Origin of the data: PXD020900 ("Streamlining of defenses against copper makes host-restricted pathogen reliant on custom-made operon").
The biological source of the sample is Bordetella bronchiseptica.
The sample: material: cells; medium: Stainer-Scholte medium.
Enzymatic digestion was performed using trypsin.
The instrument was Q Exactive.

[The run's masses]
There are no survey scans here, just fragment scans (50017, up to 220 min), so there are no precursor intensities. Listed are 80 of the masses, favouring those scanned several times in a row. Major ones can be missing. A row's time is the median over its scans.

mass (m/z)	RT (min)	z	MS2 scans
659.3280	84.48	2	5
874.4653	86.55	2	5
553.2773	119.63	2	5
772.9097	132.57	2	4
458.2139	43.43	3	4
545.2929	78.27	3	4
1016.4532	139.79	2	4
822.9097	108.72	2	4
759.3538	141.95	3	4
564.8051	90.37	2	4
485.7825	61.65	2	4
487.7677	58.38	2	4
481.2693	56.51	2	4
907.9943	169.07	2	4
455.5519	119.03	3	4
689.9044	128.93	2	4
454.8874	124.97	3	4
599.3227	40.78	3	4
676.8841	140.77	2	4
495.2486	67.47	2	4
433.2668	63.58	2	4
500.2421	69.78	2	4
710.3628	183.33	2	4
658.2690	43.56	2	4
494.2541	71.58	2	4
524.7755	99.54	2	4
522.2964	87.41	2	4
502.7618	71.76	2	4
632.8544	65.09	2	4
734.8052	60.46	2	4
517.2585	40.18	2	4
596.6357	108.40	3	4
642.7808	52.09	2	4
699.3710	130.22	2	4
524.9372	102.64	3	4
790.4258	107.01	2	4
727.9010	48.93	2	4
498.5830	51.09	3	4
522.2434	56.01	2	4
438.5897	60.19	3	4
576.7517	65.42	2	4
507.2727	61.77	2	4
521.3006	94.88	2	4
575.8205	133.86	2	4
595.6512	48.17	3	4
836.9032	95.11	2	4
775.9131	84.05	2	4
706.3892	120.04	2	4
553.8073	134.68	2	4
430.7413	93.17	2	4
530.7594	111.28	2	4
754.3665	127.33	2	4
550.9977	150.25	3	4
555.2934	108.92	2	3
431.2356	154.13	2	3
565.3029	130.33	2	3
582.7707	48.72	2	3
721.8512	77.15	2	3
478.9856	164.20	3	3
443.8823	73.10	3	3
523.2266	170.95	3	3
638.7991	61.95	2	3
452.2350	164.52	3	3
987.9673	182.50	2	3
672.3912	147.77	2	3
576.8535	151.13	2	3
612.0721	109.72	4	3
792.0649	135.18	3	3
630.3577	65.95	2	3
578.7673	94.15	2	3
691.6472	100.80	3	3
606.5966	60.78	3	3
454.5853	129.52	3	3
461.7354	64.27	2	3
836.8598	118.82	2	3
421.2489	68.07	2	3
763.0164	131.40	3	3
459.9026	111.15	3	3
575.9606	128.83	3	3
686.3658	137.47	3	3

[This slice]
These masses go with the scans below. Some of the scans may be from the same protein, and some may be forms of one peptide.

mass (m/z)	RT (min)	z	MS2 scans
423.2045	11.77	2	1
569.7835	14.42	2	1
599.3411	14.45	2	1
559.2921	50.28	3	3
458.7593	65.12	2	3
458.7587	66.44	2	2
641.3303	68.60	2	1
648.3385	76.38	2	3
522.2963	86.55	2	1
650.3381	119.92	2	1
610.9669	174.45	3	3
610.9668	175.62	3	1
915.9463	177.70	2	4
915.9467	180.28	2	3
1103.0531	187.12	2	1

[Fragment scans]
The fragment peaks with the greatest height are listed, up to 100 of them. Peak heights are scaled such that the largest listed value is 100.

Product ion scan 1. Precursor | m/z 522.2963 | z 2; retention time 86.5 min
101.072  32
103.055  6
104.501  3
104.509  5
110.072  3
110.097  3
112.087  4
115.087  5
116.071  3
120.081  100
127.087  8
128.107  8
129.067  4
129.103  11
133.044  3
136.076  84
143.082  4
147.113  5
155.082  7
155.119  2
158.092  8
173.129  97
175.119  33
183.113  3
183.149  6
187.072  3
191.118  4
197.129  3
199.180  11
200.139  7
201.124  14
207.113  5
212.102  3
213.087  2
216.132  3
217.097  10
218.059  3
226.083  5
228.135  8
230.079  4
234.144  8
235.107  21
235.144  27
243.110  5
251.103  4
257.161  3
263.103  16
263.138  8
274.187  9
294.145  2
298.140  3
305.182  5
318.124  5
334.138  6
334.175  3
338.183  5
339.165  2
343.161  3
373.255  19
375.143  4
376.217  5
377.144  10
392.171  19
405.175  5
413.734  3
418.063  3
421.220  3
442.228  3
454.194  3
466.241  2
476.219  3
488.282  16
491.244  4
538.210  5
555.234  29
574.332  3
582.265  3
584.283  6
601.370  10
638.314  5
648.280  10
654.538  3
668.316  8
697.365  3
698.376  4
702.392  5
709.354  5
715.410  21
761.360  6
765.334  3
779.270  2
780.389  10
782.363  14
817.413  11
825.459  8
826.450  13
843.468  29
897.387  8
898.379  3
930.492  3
Putative IDs:
1) TVQNLDVVR (99%)
Fragment ions:
101.072	immonium Q
112.087	immonium R-NH3
158.092	y(1)-NH3+
173.129	a(2)+
175.119	y(1)+
183.113	b(2)-H2O+
201.124	b(2)+
257.161	y(2)-NH3+
274.187	y(2)+
343.161	NLD internal
373.255	y(3)+
442.228	NLDV internal
488.282	y(4)+
601.370	y(5)+
698.376	y(6)-NH3+
715.410	y(6)+
825.459	y(7)-H2O+
826.450	y(7)-NH3+
843.468	y(7)+
Another precursor seems to contribute: VYAAFDAASK, charge 2, m/z 521.76; its peaks: y(1)+ 147.113, y(2)+ 234.144, b(2)+ 263.138, y(3)+ 305.182, b(3)+ 334.175, y(4)+ 376.217, y(5)+ 491.244, y(6)+ 638.314, y(7)+ 709.354, y(8)+ 780.389

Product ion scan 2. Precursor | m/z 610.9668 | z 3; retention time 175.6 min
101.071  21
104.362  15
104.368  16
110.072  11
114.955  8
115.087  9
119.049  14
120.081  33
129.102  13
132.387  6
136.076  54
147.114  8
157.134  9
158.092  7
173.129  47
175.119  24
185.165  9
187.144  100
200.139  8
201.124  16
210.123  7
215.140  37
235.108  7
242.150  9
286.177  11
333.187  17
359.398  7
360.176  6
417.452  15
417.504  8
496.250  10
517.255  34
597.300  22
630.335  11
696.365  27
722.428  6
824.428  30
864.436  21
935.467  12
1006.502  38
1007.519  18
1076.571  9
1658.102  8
Putative IDs:
1) SLESDGYAAIQVTYGTR (90%)
Fragment ions:
101.071	immonium Q
136.076	immonium Y
158.092	y(1)-NH3+
173.129	a(2)+
175.119	y(1)+
201.124	b(2)+
333.187	y(3)+
496.250	y(4)+
597.300	y(5)+
696.365	y(6)+
824.428	y(7)+

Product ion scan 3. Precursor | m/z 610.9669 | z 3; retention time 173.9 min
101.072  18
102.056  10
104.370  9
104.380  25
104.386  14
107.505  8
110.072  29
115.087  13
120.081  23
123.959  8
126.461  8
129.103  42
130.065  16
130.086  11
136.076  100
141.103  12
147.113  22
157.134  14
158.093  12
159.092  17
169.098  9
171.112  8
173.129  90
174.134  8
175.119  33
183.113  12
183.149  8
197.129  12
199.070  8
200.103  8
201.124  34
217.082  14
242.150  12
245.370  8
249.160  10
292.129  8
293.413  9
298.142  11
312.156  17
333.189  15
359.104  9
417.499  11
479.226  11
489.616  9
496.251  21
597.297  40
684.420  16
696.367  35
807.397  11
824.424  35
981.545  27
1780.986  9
Same precursor as scan 2, but 2 min earlier. Shared peaks include that scan's b(2)+, y(1)+, y(3)+, y(4)+, y(5)+, y(6)+ and y(7)+.
Putative IDs:
1) SLESDGYAAIQVTYGTR (90%)
Fragment ions:
101.072	immonium Q
102.056	immonium E
136.076	immonium Y
158.093	y(1)-NH3+
173.129	a(2)+
174.134	a(2)+ M+1
175.119	y(1)+
183.113	b(2)-H2O+
199.070	ES-H2O internal
201.124	b(2)+
217.082	ES internal
242.150	IQ internal
292.129	GYA internal
312.156	b(3)-H2O+
333.189	y(3)+
479.226	y(4)-NH3+
496.251	y(4)+
597.297	y(5)+
696.367	y(6)+
807.397	y(7)-NH3+
824.424	y(7)+

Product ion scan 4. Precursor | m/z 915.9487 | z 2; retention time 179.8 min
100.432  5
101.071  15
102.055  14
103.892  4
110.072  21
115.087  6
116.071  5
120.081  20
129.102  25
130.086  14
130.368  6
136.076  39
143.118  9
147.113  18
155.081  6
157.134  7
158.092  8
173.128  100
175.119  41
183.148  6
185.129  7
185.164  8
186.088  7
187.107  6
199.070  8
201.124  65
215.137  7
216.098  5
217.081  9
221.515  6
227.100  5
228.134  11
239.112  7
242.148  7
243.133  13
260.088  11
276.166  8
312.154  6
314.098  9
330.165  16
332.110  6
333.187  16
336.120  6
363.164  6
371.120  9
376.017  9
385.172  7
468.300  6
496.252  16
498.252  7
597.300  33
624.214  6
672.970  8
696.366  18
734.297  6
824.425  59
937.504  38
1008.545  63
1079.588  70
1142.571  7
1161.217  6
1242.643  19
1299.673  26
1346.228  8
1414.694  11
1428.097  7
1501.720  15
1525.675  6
The same neutral mass as scan 3, in a different charge state, but 6 min later. Recurring here: that scan's b(2)+, y(1)+, y(3)+, y(4)+, y(5)+, y(6)+ and y(7)+.
Putative IDs:
1) SLESDGYAAIQVTYGTR (99%)
Fragment ions:
101.071	immonium Q
102.055	immonium E
136.076	immonium Y
157.134	AI-CO internal
158.092	y(1)-NH3+
173.128	a(2)+
175.119	y(1)+
185.129	AI internal
199.070	ES-H2O internal
201.124	b(2)+
215.137	LE-CO internal
217.081	ES internal
228.134	QV internal
242.148	IQ internal
243.133	LE internal
260.088	SDG internal
276.166	y(2)+
312.154	b(3)-H2O+
314.098	ESD-H2O internal
330.165	b(3)+
332.110	ESD internal
333.187	y(3)+
336.120	DGY internal
363.164	GYAA internal
496.252	y(4)+
597.300	y(5)+
696.366	y(6)+
734.297	b(7)-H2O+
824.425	y(7)+
937.504	y(8)+
1008.545	y(9)+
1079.588	y(10)+
1242.643	y(11)+
1299.673	y(12)+
1414.694	y(13)+
1501.720	y(14)+

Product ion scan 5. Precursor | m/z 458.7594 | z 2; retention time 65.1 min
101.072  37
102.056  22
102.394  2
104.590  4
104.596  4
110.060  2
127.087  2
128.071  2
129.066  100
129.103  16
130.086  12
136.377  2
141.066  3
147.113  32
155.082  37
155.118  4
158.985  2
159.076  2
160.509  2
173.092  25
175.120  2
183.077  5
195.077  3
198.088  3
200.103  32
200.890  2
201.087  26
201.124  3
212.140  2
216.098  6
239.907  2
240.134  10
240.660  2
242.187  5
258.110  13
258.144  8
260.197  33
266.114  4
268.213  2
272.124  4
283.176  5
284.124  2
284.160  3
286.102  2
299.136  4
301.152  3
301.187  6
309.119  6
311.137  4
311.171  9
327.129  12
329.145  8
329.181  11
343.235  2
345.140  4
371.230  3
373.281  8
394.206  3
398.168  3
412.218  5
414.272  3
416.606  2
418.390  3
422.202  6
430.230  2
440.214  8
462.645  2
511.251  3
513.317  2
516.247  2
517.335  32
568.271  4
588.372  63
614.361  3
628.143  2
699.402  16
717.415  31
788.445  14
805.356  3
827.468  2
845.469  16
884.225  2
Putative IDs:
1) AGAEAGSILK (99%)
Fragment ions:
101.072	a(2)+
102.056	immonium E
129.066	b(2)+
129.103	y(1)-H2O+
130.086	y(1)-NH3+
147.113	y(1)+
173.092	AE-CO internal
183.077	AE-H2O internal
198.088	AGS-H2O internal
200.103	b(3)+
201.087	AE internal
201.124	SI internal
216.098	AGS internal
240.134	GSI-H2O internal
242.187	y(2)-H2O+
258.110	GAE internal
258.144	GSI internal
260.197	y(2)+
272.124	AEA internal
301.152	a(4)+
311.137	b(4)-H2O+
329.145	b(4)+
329.181	AGSI internal
345.140	EAGS internal
371.230	GSIL internal
373.281	y(3)+
517.335	y(5)+
588.372	y(6)+
699.402	y(7)-H2O+
717.415	y(7)+
788.445	y(8)+
827.468	y(9)-H2O+
845.469	y(9)+

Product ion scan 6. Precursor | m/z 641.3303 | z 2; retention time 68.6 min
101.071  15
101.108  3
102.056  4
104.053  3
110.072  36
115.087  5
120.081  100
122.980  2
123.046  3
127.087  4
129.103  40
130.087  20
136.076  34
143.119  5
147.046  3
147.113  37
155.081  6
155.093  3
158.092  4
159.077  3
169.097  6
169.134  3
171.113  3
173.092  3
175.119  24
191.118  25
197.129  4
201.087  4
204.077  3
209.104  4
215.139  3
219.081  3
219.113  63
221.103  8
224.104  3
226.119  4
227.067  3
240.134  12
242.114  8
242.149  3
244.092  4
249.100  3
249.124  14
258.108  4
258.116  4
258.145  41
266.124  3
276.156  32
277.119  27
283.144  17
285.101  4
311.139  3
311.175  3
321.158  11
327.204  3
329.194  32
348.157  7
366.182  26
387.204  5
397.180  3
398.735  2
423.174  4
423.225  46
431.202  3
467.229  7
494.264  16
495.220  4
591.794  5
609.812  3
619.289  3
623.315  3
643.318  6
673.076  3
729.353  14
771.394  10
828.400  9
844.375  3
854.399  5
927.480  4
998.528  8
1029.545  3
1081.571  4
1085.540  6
Putative IDs:
1) VPGSIGQAQDPGR (35%)
Fragment ions:
101.071	immonium Q
158.092	y(1)-NH3+
169.134	a(2)+
175.119	y(1)+
197.129	b(2)+
329.194	y(3)+
591.794	y(12)++
643.318	y(6)+
828.400	y(8)+
1085.540	y(11)+

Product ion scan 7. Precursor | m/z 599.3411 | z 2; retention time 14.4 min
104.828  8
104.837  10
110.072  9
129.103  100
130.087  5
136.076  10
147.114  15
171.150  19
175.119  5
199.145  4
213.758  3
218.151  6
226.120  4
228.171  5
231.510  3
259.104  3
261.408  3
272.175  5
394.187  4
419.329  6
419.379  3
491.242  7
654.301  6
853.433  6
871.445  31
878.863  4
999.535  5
Putative IDs:
1) VVKPQAGHYAK (90%)
Fragment ions:
110.072	immonium H
129.103	y(1)-H2O+
130.087	y(1)-NH3+
136.076	immonium Y
147.114	y(1)+
171.150	a(2)+
199.145	b(2)+
218.151	y(2)+
394.187	QAGH internal
491.242	PQAGH internal
654.301	PQAGHY internal
871.445	y(8)+
999.535	y(9)+

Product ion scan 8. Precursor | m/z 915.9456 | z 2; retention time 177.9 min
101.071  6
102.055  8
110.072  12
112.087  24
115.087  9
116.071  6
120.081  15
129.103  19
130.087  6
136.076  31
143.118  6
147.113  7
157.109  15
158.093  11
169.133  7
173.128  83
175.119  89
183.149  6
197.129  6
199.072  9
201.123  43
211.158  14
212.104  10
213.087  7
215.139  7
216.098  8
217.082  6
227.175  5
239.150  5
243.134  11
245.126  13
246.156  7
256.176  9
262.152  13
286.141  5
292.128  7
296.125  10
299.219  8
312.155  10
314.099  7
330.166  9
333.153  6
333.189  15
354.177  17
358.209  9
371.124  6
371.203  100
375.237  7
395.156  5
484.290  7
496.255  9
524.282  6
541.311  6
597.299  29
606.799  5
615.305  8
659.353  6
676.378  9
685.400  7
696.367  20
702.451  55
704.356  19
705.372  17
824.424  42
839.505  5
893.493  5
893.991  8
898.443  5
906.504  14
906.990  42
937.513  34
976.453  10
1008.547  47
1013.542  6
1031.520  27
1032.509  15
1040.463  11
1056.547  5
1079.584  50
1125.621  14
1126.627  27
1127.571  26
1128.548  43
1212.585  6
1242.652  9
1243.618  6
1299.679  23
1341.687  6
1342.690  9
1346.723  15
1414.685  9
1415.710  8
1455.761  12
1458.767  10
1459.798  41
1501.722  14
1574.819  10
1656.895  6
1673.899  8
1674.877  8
Same neutral mass as scan 2, at another charge, but 2 min later. Recurring here: that scan's b(2)+, y(1)+, y(3)+, y(4)+, y(5)+, y(6)+ and y(7)+.
Putative IDs:
1) SLESDGYAAIQVTYGTR (99%)
Fragment ions:
101.071	immonium Q
102.055	immonium E
112.087	immonium R-NH3
136.076	immonium Y
157.109	y(1)-H2O+
158.093	y(1)-NH3+
173.128	a(2)+
175.119	y(1)+
201.123	b(2)+
292.128	GYA internal
312.155	b(3)-H2O+
330.166	b(3)+
333.189	y(3)+
496.255	y(4)+
597.299	y(5)+
696.367	y(6)+
824.424	y(7)+
937.513	y(8)+
1008.547	y(9)+
1079.584	y(10)+
1242.652	y(11)+
1299.679	y(12)+
1414.685	y(13)+
1501.722	y(14)+
Another precursor seems to contribute: RVDIGYPNPDTLIISR, charge 2, m/z 915.00; its peaks: b(2)+ 256.176, y(2)+ 262.152, b(3)+ 371.203, y(3)+ 375.237, b(4)+ 484.290, b(5)+ 541.311, y(6)+ 702.451, y(10)+ 1125.621, b(12)+ 1341.687

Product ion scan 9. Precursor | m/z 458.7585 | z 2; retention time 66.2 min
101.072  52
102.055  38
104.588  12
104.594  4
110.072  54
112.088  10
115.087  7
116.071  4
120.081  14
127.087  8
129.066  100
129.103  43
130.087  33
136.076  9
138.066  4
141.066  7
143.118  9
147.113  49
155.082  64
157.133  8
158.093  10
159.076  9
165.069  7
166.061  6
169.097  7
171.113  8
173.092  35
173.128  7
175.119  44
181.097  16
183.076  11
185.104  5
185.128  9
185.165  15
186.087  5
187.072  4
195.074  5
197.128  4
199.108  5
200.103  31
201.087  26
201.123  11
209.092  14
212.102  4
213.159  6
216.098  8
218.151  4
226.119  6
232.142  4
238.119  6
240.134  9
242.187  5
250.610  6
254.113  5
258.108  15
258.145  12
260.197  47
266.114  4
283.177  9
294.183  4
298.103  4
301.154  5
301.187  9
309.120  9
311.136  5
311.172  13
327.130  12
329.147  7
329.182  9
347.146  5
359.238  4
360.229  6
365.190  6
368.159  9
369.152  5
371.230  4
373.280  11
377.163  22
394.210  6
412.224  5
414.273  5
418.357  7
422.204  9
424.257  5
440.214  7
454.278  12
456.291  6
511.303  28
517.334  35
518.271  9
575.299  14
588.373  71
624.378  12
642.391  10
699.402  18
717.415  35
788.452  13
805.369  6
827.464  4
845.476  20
Same precursor as scan 5. The peaks in common include scan 5's y(1)+, y(2)+, y(3)+, y(5)+, y(6)+, y(7)+, y(8)+ and y(9)+.
Putative IDs:
1) AGAEAGSILK (99%)
Fragment ions:
101.072	a(2)+
102.055	immonium E
129.066	b(2)+
129.103	y(1)-H2O+
130.087	y(1)-NH3+
147.113	y(1)+
200.103	b(3)+
216.098	AGS internal
240.134	GSI-H2O internal
242.187	y(2)-H2O+
258.108	GAE internal
258.145	GSI internal
260.197	y(2)+
311.136	b(4)-H2O+
329.147	b(4)+
329.182	AGSI internal
371.230	GSIL internal
373.280	y(3)+
517.334	y(5)+
588.373	y(6)+
699.402	y(7)-H2O+
717.415	y(7)+
788.452	y(8)+
827.464	y(9)-H2O+
845.476	y(9)+

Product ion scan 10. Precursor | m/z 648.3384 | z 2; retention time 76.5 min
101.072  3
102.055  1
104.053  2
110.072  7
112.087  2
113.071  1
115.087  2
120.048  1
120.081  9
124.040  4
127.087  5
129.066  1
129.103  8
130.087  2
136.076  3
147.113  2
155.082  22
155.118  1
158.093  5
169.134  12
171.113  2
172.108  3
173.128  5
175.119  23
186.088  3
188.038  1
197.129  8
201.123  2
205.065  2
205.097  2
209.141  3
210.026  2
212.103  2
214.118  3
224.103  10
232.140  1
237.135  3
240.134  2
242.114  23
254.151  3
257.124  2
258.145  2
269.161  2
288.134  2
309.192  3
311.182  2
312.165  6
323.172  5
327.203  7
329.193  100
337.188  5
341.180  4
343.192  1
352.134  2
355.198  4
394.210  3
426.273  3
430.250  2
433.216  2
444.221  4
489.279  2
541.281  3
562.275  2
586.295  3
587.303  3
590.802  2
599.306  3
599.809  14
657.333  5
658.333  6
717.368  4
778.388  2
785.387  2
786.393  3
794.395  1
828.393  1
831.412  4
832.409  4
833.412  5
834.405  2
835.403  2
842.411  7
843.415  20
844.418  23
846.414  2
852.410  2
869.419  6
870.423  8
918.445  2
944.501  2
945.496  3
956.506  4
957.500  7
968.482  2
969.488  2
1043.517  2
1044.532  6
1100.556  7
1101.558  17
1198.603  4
Putative IDs: no reliable match

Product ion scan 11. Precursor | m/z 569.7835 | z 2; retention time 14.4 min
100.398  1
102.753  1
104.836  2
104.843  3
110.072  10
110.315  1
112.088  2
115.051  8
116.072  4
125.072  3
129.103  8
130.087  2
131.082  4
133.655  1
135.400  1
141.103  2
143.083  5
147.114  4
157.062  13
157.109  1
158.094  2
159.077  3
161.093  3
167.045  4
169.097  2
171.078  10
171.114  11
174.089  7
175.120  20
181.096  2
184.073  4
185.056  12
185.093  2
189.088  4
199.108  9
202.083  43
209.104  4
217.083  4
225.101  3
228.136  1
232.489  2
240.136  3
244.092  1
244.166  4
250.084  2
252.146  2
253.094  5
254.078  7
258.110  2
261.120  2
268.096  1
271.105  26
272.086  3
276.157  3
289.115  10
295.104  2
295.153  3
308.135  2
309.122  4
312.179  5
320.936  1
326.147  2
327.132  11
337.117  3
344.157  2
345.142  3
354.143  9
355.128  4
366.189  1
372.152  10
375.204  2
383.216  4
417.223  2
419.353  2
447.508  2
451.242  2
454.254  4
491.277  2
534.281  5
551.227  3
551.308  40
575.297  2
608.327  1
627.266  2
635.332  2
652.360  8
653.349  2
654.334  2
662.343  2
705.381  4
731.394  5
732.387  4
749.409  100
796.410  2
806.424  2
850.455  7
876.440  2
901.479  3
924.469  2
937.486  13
Putative IDs:
1) SNSTPTPAAHR (99%)
Fragment ions:
110.072	immonium H
112.088	immonium R-NH3
141.103	PA-CO internal
143.083	AA internal
157.109	y(1)-H2O+
158.094	y(1)-NH3+
161.093	ST-CO internal
169.097	PA internal
171.078	ST-H2O internal
171.114	TP-CO internal
174.089	a(2)+
175.120	y(1)+
181.096	TP-H2O internal
184.073	b(2)-H2O+
185.056	b(2)-NH3+
189.088	ST internal
199.108	TP internal
202.083	b(2)+
209.104	AH internal
240.136	PAA internal
261.120	a(3)+
271.105	b(3)-H2O+
272.086	b(3)-NH3+
276.157	y(5)++
289.115	b(3)+
295.153	y(2)-NH3+
312.179	y(2)+
366.189	y(3)-NH3+
372.152	b(4)-H2O+
375.204	y(7)++
383.216	y(3)+
417.223	y(8)-NH3++
454.254	y(4)+
534.281	y(5)-NH3+
551.308	y(5)+
575.297	PTPAAH internal
635.332	y(6)-NH3+
652.360	y(6)+
731.394	y(7)-H2O+
732.387	y(7)-NH3+
749.409	y(7)+
850.455	y(8)+
937.486	y(9)+

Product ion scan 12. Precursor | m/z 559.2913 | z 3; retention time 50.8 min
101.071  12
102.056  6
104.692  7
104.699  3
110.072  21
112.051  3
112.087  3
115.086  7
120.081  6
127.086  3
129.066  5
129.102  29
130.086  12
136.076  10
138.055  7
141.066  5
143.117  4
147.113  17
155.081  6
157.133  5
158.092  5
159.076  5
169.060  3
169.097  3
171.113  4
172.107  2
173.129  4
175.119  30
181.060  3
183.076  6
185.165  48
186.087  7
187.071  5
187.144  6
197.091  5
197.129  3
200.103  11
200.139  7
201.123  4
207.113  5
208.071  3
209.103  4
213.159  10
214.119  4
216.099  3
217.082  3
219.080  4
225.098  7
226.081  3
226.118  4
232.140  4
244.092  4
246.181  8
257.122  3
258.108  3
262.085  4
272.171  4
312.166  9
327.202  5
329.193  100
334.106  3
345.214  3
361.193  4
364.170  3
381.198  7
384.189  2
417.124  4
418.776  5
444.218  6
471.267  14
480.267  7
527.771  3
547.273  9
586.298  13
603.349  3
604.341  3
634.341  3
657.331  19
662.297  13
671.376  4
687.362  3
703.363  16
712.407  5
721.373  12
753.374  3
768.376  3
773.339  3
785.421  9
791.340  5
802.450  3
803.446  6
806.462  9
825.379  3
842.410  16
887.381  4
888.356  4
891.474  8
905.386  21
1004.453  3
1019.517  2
Putative IDs: no reliable match

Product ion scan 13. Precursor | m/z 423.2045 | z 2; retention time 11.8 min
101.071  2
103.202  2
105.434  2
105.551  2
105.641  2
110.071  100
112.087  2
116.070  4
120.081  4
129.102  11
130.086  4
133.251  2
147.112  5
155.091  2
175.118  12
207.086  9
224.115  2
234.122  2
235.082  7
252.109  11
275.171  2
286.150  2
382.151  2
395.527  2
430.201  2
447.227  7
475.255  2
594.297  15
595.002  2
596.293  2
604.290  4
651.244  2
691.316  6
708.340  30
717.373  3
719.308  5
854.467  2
Putative IDs:
1) HNFGSQR (99%)
Fragment ions:
101.071	immonium Q
110.071	immonium H
112.087	immonium R-NH3
120.081	immonium F
175.118	y(1)+
224.115	y(4)++
235.082	b(2)-NH3+
252.109	b(2)+
286.150	y(2)-NH3+
382.151	b(3)-NH3+
430.201	y(4)-NH3+
447.227	y(4)+
594.297	y(5)+
691.316	y(6)-NH3+
708.340	y(6)+

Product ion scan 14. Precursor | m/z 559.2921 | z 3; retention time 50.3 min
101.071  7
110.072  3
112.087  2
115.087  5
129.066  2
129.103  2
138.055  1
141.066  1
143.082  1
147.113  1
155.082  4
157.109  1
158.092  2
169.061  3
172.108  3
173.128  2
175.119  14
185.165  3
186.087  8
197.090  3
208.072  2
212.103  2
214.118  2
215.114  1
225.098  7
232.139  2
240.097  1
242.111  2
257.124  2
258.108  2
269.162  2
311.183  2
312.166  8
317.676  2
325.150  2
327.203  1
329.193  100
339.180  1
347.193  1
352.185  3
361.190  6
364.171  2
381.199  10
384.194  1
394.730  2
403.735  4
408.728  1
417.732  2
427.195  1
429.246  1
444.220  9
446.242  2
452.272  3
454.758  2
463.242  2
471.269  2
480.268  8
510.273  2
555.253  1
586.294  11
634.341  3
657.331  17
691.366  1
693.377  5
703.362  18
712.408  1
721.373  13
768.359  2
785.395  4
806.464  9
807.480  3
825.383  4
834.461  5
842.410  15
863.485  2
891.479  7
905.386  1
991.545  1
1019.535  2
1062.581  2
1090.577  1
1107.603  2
Putative IDs: no reliable match

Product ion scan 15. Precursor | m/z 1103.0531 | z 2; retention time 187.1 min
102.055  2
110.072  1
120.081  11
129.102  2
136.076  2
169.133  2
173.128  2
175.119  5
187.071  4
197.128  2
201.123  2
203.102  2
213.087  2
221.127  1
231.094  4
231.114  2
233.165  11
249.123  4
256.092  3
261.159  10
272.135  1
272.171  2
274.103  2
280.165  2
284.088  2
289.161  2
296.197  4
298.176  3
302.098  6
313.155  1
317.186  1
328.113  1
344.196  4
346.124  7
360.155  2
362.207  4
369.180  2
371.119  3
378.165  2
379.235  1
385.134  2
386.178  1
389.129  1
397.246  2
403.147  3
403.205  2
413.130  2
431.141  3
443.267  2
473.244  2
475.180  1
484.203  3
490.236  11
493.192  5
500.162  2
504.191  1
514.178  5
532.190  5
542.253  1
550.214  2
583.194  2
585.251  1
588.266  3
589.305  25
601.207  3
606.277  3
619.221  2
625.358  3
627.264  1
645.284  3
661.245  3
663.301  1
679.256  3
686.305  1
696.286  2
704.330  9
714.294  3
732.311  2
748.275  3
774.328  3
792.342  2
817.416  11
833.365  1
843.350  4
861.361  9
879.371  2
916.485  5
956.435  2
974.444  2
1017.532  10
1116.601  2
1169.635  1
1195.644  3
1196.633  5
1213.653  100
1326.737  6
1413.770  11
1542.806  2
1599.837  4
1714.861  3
Putative IDs:
1) IFTEDGESIPVTVLDVSNNR (99%)
Fragment ions:
102.055	immonium E
120.081	immonium F
169.133	PV-CO internal
173.128	SI-CO internal
175.119	y(1)+
187.071	GE internal
197.128	PV internal
201.123	SI internal
221.127	FT-CO internal
231.114	FT-H2O internal
233.165	a(2)+
249.123	FT internal
256.092	GES-H2O internal
261.159	b(2)+
272.135	y(2)-NH3+
274.103	GES internal
280.165	SIP-H2O internal
284.088	EDG-H2O internal
289.161	y(2)+
298.176	SIP internal
302.098	EDG internal
328.113	TED-H2O internal
344.196	b(3)-H2O+
346.124	TED internal
360.155	FTE-H2O internal
362.207	b(3)+
378.165	FTE internal
386.178	y(3)-NH3+
389.129	DGES internal
397.246	SIPV internal
403.147	TEDG internal
403.205	y(3)+
431.141	EDGE internal
473.244	b(4)-H2O+
490.236	y(4)+
493.192	FTED internal
588.266	b(5)-H2O+
589.305	y(5)+
606.277	b(5)+
625.358	PVTVLD internal
645.284	b(6)-H2O+
663.301	b(6)+
704.330	y(6)+
774.328	b(7)-H2O+
792.342	b(7)+
817.416	y(7)+
861.361	b(8)-H2O+
879.371	b(8)+
916.485	y(8)+
974.444	b(9)-H2O+
1017.532	y(9)+
1116.601	y(10)+
1195.644	y(11)-H2O+
1196.633	y(11)-NH3+
1213.653	y(11)+
1326.737	y(12)+
1413.770	y(13)+
1542.806	y(14)+
1599.837	y(15)+
1714.861	y(16)+

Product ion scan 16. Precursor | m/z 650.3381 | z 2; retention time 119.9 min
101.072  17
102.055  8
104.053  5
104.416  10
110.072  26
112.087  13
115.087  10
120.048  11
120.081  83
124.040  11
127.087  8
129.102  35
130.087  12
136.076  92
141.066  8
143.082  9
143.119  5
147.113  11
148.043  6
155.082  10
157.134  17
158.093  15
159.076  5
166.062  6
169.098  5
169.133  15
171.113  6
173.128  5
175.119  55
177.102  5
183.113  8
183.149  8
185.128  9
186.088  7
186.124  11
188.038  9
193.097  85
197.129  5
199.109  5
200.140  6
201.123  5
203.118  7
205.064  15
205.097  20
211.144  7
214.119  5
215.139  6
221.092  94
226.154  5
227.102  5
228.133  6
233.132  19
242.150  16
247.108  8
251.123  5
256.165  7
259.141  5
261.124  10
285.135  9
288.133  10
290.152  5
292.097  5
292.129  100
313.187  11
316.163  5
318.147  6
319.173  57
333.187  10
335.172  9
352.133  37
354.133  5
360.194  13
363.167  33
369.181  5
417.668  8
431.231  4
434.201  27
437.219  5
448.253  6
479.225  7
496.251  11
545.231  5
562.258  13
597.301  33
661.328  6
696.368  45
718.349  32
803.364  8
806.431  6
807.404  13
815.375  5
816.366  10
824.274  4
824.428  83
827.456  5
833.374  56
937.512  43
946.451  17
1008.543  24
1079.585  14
Relative to scan 8, the neutral mass is about 531.21 Da lighter. Shared peaks include that scan's y(3)+, y(4)+, y(5)+, y(6)+, y(7)+, y(8)+, y(9)+ and y(10)+.
Putative IDs:
1) GYAAIQVTYGTR (99%)
Fragment ions:
101.072	immonium Q
112.087	immonium R-NH3
115.087	AA-CO internal
136.076	immonium Y
141.066	GT-H2O internal
143.082	AA internal
157.134	AI-CO internal
158.093	y(1)-NH3+
159.076	GT internal
173.128	VT-CO internal
175.119	y(1)+
183.113	VT-H2O internal
185.128	AI internal
193.097	a(2)+
200.140	QV-CO internal
201.123	VT internal
221.092	b(2)+
228.133	QV internal
242.150	IQ internal
256.165	AAI internal
259.141	y(2)-NH3+
292.129	b(3)+
313.187	AIQ internal
316.163	y(3)-NH3+
333.187	y(3)+
335.172	a(4)+
363.167	b(4)+
479.225	y(4)-NH3+
496.251	y(4)+
597.301	y(5)+
696.368	y(6)+
807.404	y(7)-NH3+
824.428	y(7)+
937.512	y(8)+
1008.543	y(9)+
1079.585	y(10)+

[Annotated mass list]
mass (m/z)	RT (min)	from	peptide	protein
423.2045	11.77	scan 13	HNFGSQR	rplC
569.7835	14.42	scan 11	SNSTPTPAAHR	rplC
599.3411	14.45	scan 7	VVKPQAGHYAK	rplC
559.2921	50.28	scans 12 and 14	unlabelled	-
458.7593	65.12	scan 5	AGAEAGSILK	rplC
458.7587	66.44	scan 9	AGAEAGSILK	rplC
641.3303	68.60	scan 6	VPGSIGQAQDPGR (only a guess)	rplC, if the peptide is right
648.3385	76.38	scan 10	unlabelled	-
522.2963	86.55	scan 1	TVQNLDVVR	rplC
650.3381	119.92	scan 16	GYAAIQVTYGTR	rplC
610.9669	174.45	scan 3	SLESDGYAAIQVTYGTR	rplC
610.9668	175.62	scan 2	SLESDGYAAIQVTYGTR	rplC
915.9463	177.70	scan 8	SLESDGYAAIQVTYGTR	rplC
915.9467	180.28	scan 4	SLESDGYAAIQVTYGTR	rplC
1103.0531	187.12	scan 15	IFTEDGESIPVTVLDVSNNR	rplC

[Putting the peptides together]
- Scans 1, 2, 3, 4, 5, 7, 8, 9, 11, 13, 15 and 16: 8 peptides of Large ribosomal subunit protein uL3 (rplC, Q7WRC5). These scans cover residues 6-16, 29-48, 54-70, 75-95, 143-149 and 189-197 of its 233 residues. Scan 6 may belong here too.